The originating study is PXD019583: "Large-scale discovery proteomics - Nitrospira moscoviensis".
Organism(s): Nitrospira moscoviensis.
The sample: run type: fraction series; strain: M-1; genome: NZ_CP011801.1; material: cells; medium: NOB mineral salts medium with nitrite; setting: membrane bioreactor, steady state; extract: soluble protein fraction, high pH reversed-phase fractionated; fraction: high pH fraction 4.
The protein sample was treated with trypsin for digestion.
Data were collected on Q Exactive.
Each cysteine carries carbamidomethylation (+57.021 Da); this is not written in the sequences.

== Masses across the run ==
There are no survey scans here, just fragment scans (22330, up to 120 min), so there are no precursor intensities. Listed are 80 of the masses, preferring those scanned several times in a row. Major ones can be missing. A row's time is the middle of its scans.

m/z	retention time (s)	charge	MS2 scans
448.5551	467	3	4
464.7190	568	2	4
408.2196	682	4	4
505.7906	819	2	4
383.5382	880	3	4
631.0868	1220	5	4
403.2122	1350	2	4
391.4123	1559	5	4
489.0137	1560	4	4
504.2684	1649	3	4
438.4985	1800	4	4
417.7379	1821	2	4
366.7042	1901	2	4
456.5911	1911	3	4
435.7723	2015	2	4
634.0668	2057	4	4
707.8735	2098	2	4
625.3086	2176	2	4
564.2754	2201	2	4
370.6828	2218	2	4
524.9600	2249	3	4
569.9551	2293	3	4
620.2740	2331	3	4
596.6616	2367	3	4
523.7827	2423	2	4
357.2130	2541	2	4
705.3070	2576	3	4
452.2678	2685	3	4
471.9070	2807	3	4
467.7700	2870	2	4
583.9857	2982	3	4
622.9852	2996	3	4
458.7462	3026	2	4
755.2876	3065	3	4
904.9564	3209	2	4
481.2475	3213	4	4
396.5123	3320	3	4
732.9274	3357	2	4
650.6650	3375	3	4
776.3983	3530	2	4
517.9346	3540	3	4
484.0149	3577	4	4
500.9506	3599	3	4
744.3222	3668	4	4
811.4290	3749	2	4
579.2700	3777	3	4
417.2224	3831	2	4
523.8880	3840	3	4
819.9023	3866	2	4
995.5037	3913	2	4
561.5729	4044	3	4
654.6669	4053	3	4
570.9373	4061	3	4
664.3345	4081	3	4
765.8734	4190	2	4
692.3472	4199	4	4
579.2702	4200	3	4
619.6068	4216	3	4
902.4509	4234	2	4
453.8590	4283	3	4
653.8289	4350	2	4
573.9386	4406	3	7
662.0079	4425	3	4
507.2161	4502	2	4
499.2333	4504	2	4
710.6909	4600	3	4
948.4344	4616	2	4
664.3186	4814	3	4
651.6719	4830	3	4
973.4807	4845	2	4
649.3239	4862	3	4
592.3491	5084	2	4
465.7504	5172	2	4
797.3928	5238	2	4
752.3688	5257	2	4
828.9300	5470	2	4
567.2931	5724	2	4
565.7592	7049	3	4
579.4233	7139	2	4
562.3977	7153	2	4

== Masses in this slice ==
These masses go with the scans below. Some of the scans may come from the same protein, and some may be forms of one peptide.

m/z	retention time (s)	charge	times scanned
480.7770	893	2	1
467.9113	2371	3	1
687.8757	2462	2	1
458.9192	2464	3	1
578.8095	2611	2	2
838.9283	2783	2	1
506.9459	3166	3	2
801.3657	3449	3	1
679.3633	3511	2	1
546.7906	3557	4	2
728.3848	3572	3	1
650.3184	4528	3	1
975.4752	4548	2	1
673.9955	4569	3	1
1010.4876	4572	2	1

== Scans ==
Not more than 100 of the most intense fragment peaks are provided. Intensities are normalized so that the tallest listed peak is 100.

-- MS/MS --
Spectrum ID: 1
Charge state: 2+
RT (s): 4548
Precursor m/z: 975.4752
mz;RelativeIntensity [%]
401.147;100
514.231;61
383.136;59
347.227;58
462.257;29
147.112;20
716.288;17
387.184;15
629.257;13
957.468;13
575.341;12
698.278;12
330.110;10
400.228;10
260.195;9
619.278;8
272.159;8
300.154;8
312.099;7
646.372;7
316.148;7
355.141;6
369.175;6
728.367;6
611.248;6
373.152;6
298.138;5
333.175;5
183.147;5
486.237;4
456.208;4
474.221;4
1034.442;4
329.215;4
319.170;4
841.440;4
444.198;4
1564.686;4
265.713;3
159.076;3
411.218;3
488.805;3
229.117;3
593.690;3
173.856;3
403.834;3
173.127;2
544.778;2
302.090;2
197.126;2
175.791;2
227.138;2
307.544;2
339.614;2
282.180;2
Fragment matches:
y4 400.228
y7 +AQE 728.367
y8 +L 841.440
y14 1564.686
b2 +SA 159.076
b3 +L 272.159
Potential peptides:
1. SALITACDEFLAQEPAGR picked at isotope +1 (0.50)

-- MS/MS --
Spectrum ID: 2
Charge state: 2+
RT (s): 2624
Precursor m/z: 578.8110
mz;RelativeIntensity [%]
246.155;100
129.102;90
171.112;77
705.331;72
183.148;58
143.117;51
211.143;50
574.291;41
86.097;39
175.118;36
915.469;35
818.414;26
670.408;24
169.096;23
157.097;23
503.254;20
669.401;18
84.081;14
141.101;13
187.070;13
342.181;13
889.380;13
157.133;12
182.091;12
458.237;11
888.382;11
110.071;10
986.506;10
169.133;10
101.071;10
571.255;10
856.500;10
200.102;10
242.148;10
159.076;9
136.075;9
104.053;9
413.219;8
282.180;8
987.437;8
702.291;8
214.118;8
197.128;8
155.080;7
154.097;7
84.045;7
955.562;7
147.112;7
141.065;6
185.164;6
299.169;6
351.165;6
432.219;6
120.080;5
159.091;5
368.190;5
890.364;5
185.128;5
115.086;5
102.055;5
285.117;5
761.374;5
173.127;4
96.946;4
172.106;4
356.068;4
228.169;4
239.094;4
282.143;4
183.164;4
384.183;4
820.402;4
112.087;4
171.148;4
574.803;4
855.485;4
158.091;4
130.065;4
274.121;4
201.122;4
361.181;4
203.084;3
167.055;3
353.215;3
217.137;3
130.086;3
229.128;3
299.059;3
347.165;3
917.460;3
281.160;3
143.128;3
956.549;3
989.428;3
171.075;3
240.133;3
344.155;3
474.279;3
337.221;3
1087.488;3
Fragment matches:
y1 +R 175.118
y2 +A 246.155
y3 +D 361.181
y4 +A 432.219
y5 +A 503.254
y6 +A 574.291
y7 +M 705.331
y8 +L 818.414
y9 +P 915.469
y9++ 458.237
y10 +A 986.506
b2 +AV 171.112
b3 +A 242.148
y1-NH3 158.091
y2-NH3 229.128
y3-NH3 344.155
a2 143.117
internal AP-CO 141.101
internal AD-CO 159.076
internal AP 169.096
internal PL-CO 183.148
internal AD 187.070
internal MA 203.084
internal PL 211.143
internal MAA 274.121
internal APL 282.180
internal PLM 342.181
internal APLM 413.219
imm. L/I 86.097
imm. M 104.053
imm. R-NH3 112.087
Potential peptides:
1. AVAPLMAAADAR (0.99)
Probable co-eluting peptide: GVGEGGSTVVWMSHGDR [z=3] - b2 157.097, b3 214.118, y3 347.165, y5 571.255, y6 702.291, y8 987.437

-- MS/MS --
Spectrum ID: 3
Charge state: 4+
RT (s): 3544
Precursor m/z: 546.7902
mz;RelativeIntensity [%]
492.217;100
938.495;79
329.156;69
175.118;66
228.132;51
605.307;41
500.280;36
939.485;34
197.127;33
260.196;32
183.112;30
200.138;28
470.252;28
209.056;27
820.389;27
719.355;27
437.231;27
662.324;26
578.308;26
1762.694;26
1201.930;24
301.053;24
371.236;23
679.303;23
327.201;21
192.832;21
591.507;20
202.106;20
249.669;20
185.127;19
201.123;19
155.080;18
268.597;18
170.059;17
Fragment matches:
y2 +IK 260.196
y8 938.495
b3 +RGD 329.156
b4 +Y 492.217
b5 +L 605.307
b6 +G 662.324
b7 +G 719.355
b8 +T 820.389
internal LGG 228.132
internal VQV 327.201
internal PHVTDE 679.303
Potential peptides:
1. RGDYLGGTVQVVPHVTDEIK picked at isotope +1 (0.90)

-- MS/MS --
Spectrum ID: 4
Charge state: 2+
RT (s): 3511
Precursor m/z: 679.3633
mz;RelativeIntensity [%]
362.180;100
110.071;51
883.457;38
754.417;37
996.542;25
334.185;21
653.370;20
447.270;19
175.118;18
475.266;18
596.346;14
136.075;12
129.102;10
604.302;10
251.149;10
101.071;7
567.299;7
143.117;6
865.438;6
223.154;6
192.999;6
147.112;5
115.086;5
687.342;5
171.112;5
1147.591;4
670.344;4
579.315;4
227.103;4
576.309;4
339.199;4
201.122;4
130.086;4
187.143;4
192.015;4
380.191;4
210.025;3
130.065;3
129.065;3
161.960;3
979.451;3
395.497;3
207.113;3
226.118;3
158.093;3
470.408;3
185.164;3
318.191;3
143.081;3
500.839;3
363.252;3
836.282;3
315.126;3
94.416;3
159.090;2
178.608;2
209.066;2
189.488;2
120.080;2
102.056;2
Fragment matches:
y1 +R 175.118
y5 596.346
y6 +G 653.370
y7 +T 754.417
y8 +E 883.457
y9 +L 996.542
y10++ +H 567.299
b3 +(-17.03)-QLH 362.180
b4 +L 475.266
b5 +E 604.302
y1-NH3 158.093
y5-NH3 579.315
y8-H2O 865.438
b2-H2O 207.113
b6-H2O 687.342
a3 334.185
a4 447.270
a5 576.309
internal LH-CO 223.154
internal LH 251.149
internal HLE 380.191
imm. Q 101.071
imm. E 102.056
imm. H 110.071
Potential peptides:
1. (-17.03)-QLHLETGPPNLR (0.99)

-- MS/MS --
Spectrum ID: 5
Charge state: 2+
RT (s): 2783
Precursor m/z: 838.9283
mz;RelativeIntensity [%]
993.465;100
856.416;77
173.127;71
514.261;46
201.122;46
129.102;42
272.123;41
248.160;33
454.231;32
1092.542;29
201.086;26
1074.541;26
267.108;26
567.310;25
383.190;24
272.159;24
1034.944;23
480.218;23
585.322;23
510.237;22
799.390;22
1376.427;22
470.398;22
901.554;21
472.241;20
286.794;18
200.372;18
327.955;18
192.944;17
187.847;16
Fragment matches:
y2 +TK 248.160
y4 +HE 514.261
y7 +GID 799.390
y8 +G 856.416
y9 +H 993.465
y10 +V 1092.542
b2 +SL 201.122
b3 +A 272.159
b5 +EA 472.241
b6 +L 585.322
y1-H2O 129.102
y10-H2O 1074.541
b4-H2O 383.190
b5-H2O 454.231
b6-H2O 567.310
a2 173.127
internal AE 201.086
internal HE 267.108
internal AEA 272.123
Potential peptides:
1. SLAEALVHGGIDHETK (0.99)

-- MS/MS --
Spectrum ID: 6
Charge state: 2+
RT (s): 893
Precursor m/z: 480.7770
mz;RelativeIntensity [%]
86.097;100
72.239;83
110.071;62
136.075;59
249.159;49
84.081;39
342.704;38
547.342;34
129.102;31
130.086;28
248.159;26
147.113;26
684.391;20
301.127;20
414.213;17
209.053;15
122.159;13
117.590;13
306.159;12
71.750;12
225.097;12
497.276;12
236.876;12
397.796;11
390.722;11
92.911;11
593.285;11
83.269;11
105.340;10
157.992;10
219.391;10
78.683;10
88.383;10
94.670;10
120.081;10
Fragment matches:
y1 +K 147.113
y2 +T 248.159
y5 +SVI 547.342
y6 +H 684.391
y6++ 342.704
b3 +IYH 414.213
y1-H2O 129.102
y1-NH3 130.086
a2 249.159
internal HS 225.097
internal YH 301.127
imm. K-NH3 84.081
imm. L/I 86.097
imm. H 110.071
imm. Y 136.075
Potential peptides:
1. IYHSVITK (0.98)

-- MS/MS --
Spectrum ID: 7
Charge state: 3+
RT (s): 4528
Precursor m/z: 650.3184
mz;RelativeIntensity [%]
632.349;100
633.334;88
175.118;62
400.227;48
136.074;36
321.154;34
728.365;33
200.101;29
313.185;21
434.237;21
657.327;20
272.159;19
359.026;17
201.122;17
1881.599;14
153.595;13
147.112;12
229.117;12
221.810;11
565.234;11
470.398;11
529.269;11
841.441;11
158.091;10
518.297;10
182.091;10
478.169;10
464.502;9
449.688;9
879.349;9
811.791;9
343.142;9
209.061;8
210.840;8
Fragment matches:
y1 +R 175.118
y4 +PAG 400.227
y5 +E 529.269
y6 +Q 657.327
y7 +A 728.365
y8 +L 841.441
b3 +SAL 272.159
y1-NH3 158.091
internal LAQ 313.185
Potential peptides:
1. SALITACDEFLAQEPAGR (0.90)

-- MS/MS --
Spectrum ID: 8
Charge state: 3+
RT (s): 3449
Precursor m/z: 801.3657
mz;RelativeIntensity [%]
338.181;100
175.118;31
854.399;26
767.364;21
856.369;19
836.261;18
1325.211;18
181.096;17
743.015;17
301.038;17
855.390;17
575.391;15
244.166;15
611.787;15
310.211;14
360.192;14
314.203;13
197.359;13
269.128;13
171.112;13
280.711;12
Fragment matches:
y1 +R 175.118
y2 +Y 338.181
y7 767.364
y8 +S 854.399
b8 856.369
internal GL 171.112
Potential peptides:
1. TCGGTEHLTPTLYNSGLSGDYR picked at isotope +3 (0.45)
2. TCGGTEHLTPTLYN(+0.98)SGLSGDYR picked at isotope +2 (0.15)

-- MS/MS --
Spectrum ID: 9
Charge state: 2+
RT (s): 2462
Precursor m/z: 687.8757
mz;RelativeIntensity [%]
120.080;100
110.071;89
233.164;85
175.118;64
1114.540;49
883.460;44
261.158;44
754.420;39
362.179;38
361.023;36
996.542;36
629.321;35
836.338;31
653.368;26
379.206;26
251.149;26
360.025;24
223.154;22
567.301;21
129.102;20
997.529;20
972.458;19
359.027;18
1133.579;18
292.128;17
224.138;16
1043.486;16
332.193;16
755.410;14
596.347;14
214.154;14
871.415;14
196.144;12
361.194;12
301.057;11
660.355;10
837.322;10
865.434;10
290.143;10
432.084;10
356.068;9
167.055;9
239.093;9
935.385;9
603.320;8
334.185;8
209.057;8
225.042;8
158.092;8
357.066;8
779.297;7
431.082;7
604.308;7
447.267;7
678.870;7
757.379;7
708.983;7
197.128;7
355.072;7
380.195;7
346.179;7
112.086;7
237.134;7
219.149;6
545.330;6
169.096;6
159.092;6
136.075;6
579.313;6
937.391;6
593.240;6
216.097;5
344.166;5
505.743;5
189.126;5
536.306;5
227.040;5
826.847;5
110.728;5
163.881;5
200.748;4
Compared with scan 4, this peptide measures about 17.02 Da heavier. Shared peaks include scan 4's y1, y5, y6, y7, y8, y9 and y10++. Moved by the same mass: that scan's b3 to 379.206.
Fragment matches:
y1 +R 175.118
y5 596.347
y6 +G 653.368
y7 +T 754.420
y8 +E 883.460
y9 +L 996.542
y10++ +H 567.301
b3 +QLH 379.206
y1-NH3 158.092
y5-NH3 579.313
b2-H2O 224.138
b3-H2O 361.194
b3-NH3 362.179
b5-H2O 603.320
b5-NH3 604.308
a2 214.154
parent-H2O++ 678.870
imm. H 110.071
imm. R-NH3 112.086
Potential peptides:
1. QLHLETGPPNLR (0.99)
Probable co-eluting peptide: FIAATNQPLEDR [z=2] - b2 261.158, y2 290.143, b3 332.193, y5 629.321, y6 757.379, y10 1114.540

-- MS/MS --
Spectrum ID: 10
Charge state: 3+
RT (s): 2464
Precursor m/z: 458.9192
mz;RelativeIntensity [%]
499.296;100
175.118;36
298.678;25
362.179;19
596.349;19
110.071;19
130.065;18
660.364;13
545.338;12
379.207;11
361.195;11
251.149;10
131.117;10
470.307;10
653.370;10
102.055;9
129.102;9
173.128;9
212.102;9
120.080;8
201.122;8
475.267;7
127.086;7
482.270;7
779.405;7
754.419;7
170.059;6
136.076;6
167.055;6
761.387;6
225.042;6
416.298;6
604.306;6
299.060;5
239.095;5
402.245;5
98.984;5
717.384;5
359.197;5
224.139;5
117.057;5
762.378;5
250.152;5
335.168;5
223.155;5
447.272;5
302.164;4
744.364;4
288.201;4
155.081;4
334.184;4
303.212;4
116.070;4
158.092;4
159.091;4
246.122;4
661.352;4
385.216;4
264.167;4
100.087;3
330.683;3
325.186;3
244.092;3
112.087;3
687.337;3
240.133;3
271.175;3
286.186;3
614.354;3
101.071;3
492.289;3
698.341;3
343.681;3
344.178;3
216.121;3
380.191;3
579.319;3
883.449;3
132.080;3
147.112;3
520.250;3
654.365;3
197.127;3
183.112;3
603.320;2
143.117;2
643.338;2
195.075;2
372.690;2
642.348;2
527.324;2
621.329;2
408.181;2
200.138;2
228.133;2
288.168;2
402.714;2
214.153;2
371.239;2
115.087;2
The same neutral mass as scan 9, in a different charge state and at about the same time. The peaks in common include scan 9's b3, y1, y5, y6, y7 and y8.
Fragment matches:
y1 +R 175.118
y2 +L 288.201
y3 +N 402.245
y4 +P 499.296
y4++ 250.152
y5 +P 596.349
y5++ 298.678
y6 +G 653.370
y7 +T 754.419
y8 +E 883.449
b3 +QLH 379.207
b4 +L 492.289
b5 +E 621.329
b7 +TG 779.405
y1-NH3 158.092
y2-NH3 271.175
y3-NH3 385.216
y4-NH3 482.270
y5-NH3 579.319
b2-H2O 224.139
b3-H2O 361.195
b3-NH3 362.179
b4-NH3 475.267
b5-H2O 603.320
b5-NH3 604.306
b5-H2O++ 302.164
b7-H2O 761.387
b7-NH3 762.378
a1 101.071
a2 214.153
internal GP-CO 127.086
internal GP 155.081
internal NL-CO 200.138
internal PN 212.102
internal LH-CO 223.155
internal NL 228.133
internal LH 251.149
internal PNL 325.186
internal LET 344.178
internal HLE 380.191
imm. E 102.055
imm. H 110.071
imm. R-NH3 112.087
Potential peptides:
1. QLHLETGPPNLR (0.99)

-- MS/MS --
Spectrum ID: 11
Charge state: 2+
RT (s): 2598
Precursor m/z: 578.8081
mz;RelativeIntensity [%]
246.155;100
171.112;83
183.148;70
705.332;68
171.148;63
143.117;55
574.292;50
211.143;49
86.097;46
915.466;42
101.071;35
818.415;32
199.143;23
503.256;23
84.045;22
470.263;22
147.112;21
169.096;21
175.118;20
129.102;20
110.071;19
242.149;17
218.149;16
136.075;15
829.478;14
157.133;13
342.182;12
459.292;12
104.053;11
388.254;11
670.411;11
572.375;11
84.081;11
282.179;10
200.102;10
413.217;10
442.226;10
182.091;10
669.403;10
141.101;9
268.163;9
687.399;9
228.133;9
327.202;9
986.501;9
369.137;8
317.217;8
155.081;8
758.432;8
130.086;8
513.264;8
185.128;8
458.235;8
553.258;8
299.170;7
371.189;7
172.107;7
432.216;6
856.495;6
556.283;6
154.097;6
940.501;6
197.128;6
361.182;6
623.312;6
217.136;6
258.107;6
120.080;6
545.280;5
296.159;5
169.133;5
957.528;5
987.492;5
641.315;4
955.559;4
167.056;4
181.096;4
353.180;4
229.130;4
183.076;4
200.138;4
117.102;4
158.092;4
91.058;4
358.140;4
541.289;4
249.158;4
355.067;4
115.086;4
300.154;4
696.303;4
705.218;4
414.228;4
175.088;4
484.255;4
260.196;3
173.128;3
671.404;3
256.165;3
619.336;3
Same precursor as scan 2 and at about the same time. Recurring here: that scan's y4, y5, y6, y7, y8, y9, y9++ and y10.
Fragment matches:
y1 +R 175.118
y2 +A 246.155
y3 +D 361.182
y4 +A 432.216
y5 +A 503.256
y6 +A 574.292
y7 +M 705.332
y8 +L 818.415
y9 +P 915.466
y9++ 458.235
y10 +A 986.501
b2 +AV 171.112
b3 +A 242.149
y1-NH3 158.092
y2-NH3 229.130
y6-H2O 556.283
a2 143.117
internal AP-CO 141.101
internal AP 169.096
internal PL-CO 183.148
internal PL 211.143
internal AAD 258.107
internal VAP 268.163
internal APL 282.179
internal PLM 342.182
internal APLM 413.217
internal PLMAA 484.255
imm. L/I 86.097
imm. M 104.053
Potential peptides:
1. AVAPLMAAADAR (0.99)
Probable co-eluting peptide: VVQAADLAAVAK [z=2] - y1 147.112, b2 199.143, y2 218.149, y3 317.217, b3 327.202, y4 388.254, y5 459.292, y6 572.375, y7 687.399, y8 758.432, y9 829.478, y10 957.528

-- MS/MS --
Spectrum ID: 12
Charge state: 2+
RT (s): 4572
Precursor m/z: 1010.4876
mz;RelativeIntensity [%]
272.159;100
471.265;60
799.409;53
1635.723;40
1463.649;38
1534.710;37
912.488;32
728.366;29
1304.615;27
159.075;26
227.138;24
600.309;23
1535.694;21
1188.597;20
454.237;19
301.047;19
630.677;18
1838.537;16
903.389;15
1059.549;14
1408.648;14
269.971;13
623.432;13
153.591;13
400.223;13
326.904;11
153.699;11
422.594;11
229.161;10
Against scan 7, the neutral mass is about 71.03 Da heavier. Shared peaks include scan 7's b3. Shifted by that mass: scan 7's y4 to 471.265 (y5 here), y5 to 600.309 (y6 here), y6 to 728.366 (y7 here), y7 to 799.409 (y8 here), y8 to 912.488 (y9 here).
Fragment matches:
y5 471.265
y6 +E 600.309
y7 +Q 728.366
y8 +A 799.409
y9 +L 912.488
y10 +F 1059.549
y11 +E 1188.597
y13 +CD 1463.649
y14 +A 1534.710
y15 +T 1635.723
b2 +SA 159.075
b3 +L 272.159
y5-NH3 454.237
Potential peptides:
1. SALITACDEFLAQEPAGRA (0.99)

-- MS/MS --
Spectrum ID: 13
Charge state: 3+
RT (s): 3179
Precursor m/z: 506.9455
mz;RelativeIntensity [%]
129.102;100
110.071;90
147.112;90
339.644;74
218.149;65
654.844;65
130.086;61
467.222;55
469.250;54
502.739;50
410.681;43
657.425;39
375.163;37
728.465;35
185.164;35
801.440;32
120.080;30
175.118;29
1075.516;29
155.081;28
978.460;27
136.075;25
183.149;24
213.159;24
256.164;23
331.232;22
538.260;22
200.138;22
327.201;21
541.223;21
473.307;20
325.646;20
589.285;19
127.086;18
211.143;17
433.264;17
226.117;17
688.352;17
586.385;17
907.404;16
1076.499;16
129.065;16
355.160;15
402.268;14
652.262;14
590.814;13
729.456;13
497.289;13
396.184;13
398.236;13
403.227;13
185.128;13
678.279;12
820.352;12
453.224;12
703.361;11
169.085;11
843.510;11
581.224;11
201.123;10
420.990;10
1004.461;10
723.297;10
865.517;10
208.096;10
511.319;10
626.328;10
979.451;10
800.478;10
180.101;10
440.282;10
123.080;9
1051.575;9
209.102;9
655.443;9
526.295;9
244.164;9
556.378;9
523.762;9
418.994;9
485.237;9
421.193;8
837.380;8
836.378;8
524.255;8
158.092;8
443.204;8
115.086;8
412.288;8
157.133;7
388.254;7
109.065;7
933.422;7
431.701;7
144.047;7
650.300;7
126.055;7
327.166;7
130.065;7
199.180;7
Fragment matches:
y1 +K 147.112
y2 +A 218.149
y3 +L 331.232
y4 +A 402.268
y5 +A 473.307
y6 +L 586.385
y7 +A 657.425
y8 +A 728.465
y9 +H 865.517
y9++ 433.264
y11 +GE 1051.575
y11++ 526.295
y12++ +E 590.814
y13++ +A 626.328
y14++ +G 654.844
y15++ +P 703.361
y15+++ 469.250
b2 +LP 211.143
b8++ 396.184
b9++ +A 431.701
b10 +A 933.422
b10++ 467.222
b11++ +L 523.762
y1-H2O 129.102
y1-NH3 130.086
y2-H2O 200.138
y2-NH3 201.123
a2 183.149
internal PGA 226.117
internal AAL 256.164
internal AALA 327.201
internal PGAE 355.160
internal PGAEGE 541.223
imm. H 110.071
Potential peptides:
1. LPGAEGEHAALAALAK (0.99)

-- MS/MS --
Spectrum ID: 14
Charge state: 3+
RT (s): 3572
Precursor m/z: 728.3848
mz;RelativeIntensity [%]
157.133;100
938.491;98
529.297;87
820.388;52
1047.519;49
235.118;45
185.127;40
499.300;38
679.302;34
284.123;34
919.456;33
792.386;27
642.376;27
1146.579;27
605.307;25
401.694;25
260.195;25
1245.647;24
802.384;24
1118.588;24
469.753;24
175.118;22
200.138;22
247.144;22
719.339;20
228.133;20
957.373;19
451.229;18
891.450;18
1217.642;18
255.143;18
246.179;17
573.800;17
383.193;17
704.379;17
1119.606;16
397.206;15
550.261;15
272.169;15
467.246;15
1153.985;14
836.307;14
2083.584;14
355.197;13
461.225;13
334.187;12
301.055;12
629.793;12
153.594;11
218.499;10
Fragment matches:
y2 +IK 260.195
y6 704.379
y8 +PH 938.491
y8++ 469.753
b5 605.307
b7 +GG 719.339
b8 +T 820.388
b9 +V 919.456
b10 +Q 1047.519
b11 +V 1146.579
b11++ 573.800
b12 +V 1245.647
y10-NH3 1119.606
b8-H2O 802.384
b8-H2O++ 401.694
b9-H2O++ 451.229
a11 1118.588
internal LGG 228.133
internal VPH 334.187
internal PHVTD 550.261
internal PHVTDE 679.302
Potential peptides:
1. RGDYLGGTVQVVPHVTDEIK (0.90)

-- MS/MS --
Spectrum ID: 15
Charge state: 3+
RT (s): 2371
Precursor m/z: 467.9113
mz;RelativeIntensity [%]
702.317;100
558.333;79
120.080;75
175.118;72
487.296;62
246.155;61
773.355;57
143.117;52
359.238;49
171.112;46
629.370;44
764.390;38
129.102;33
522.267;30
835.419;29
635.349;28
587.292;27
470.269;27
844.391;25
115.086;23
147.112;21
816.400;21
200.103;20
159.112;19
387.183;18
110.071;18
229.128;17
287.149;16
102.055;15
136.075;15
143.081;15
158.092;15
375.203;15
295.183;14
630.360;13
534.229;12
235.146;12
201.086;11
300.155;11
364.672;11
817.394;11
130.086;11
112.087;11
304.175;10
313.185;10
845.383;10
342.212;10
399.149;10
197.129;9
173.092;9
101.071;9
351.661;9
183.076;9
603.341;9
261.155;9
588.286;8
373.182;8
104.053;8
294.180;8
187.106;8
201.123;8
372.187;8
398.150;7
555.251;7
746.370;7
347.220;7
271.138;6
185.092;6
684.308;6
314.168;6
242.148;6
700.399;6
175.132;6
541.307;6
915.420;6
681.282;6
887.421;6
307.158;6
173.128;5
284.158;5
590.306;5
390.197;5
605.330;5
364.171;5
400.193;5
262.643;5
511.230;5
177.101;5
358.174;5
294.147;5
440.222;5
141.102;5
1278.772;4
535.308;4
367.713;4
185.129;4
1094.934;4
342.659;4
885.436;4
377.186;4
Fragment matches:
y1 +R 175.118
y2 +A 246.155
y3 +L 359.238
y4 +Q 487.296
y5 +A 558.333
y6 +A 629.370
b2 +FR 304.175
b5 +APD 587.292
b5++ 294.147
b6 +D 702.317
b6++ 351.661
b7 +A 773.355
b7++ 387.183
b8 +A 844.391
b9 +A 915.420
y1-NH3 158.092
y2-NH3 229.128
y3-NH3 342.212
y4-NH3 470.269
y5-NH3 541.307
b2-NH3 287.149
b6-H2O 684.308
b6-H2O++ 342.659
a3 347.220
a8 816.400
internal AA-CO 115.086
internal AA 143.081
internal LA 185.129
internal AQ 200.103
internal QL 242.148
internal AAQ 271.138
internal AQL 313.185
internal APDD 399.149
internal RAPD 440.222
imm. Q 101.071
imm. R-NH3 112.087
imm. F 120.080
Potential peptides:
1. FRAPDDAAAQLAR (0.99)
Probable co-eluting peptide: VAELFEAR [z=2] - b2 171.112, b3 300.155, y4 522.267, y5 635.349, y6 764.390

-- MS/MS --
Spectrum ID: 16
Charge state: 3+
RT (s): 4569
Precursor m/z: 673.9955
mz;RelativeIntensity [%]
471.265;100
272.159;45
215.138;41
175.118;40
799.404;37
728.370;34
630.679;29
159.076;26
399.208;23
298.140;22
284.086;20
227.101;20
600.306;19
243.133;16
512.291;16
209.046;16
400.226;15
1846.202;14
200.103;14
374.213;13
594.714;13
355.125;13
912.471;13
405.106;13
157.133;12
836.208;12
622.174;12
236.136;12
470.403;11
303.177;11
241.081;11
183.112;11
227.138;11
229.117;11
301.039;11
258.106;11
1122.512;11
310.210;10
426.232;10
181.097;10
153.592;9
The same neutral mass as scan 12, at another charge and at about the same time. The peaks in common include that scan's b2, b3, y5, y6, y7 and y8.
Fragment matches:
y3 +GRA 303.177
y4 +A 374.213
y5 +P 471.265
y5++ 236.136
y6 +E 600.306
y7 +Q 728.370
y8 +A 799.404
b2 +SA 159.076
b3 +L 272.159
internal EPA 298.140
internal CDE 405.106
Potential peptides:
1. SALITACDEFLAQEPAGRA (0.90)

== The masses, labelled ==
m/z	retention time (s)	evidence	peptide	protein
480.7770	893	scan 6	IYHSVITK	pyrG
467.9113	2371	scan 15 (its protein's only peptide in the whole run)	FRAPDDAAAQLAR	Glycoside hydrolase, family 57 (A0A0K2GH10) (rests on one peptide)
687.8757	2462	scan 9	QLHLETGPPNLR	pyrG
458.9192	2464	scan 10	QLHLETGPPNLR	pyrG
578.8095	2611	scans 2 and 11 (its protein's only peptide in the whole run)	AVAPLMAAADAR	cmk (rests on one peptide)
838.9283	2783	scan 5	SLAEALVHGGIDHETK	pyrG
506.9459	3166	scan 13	LPGAEGEHAALAALAK	Uncharacterized protein (A0A0K2GJT0)
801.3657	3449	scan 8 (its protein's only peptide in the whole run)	TCGGTEHLTPTLYNSGLSGDYR picked at isotope +3 (only a guess)	Putative Hydrolase, alpha/beta fold family (A0A0K2G9G1), if the peptide is right (rests on one peptide)
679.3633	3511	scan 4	(-17.03)-QLHLETGPPNLR	pyrG
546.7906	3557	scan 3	RGDYLGGTVQVVPHVTDEIK picked at isotope +1	pyrG
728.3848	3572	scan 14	RGDYLGGTVQVVPHVTDEIK	pyrG
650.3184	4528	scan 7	SALITACDEFLAQEPAGR	Uncharacterized protein (A0A0K2GI12)
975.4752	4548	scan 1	SALITACDEFLAQEPAGR picked at isotope +1 (uncertain)	Uncharacterized protein (A0A0K2GI12), if the peptide is right
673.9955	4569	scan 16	SALITACDEFLAQEPAGRA	Uncharacterized protein (A0A0K2GI12)
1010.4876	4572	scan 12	SALITACDEFLAQEPAGRA	Uncharacterized protein (A0A0K2GI12)

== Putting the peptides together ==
- Scans 3, 4, 5, 6, 9, 10 and 14: 4 peptides of CTP synthase (pyrG, A0A0K2GFH0). These scans cover residues 94-101, 104-123, 262-273 and 306-321 of its 533 residues.
- Scans 7, 12 and 16: 2 peptides of Uncharacterized protein (NITMOv2_3875, A0A0K2GI12). These scans cover residues 206-224 of its 224 residues. Scan 1 may belong here too.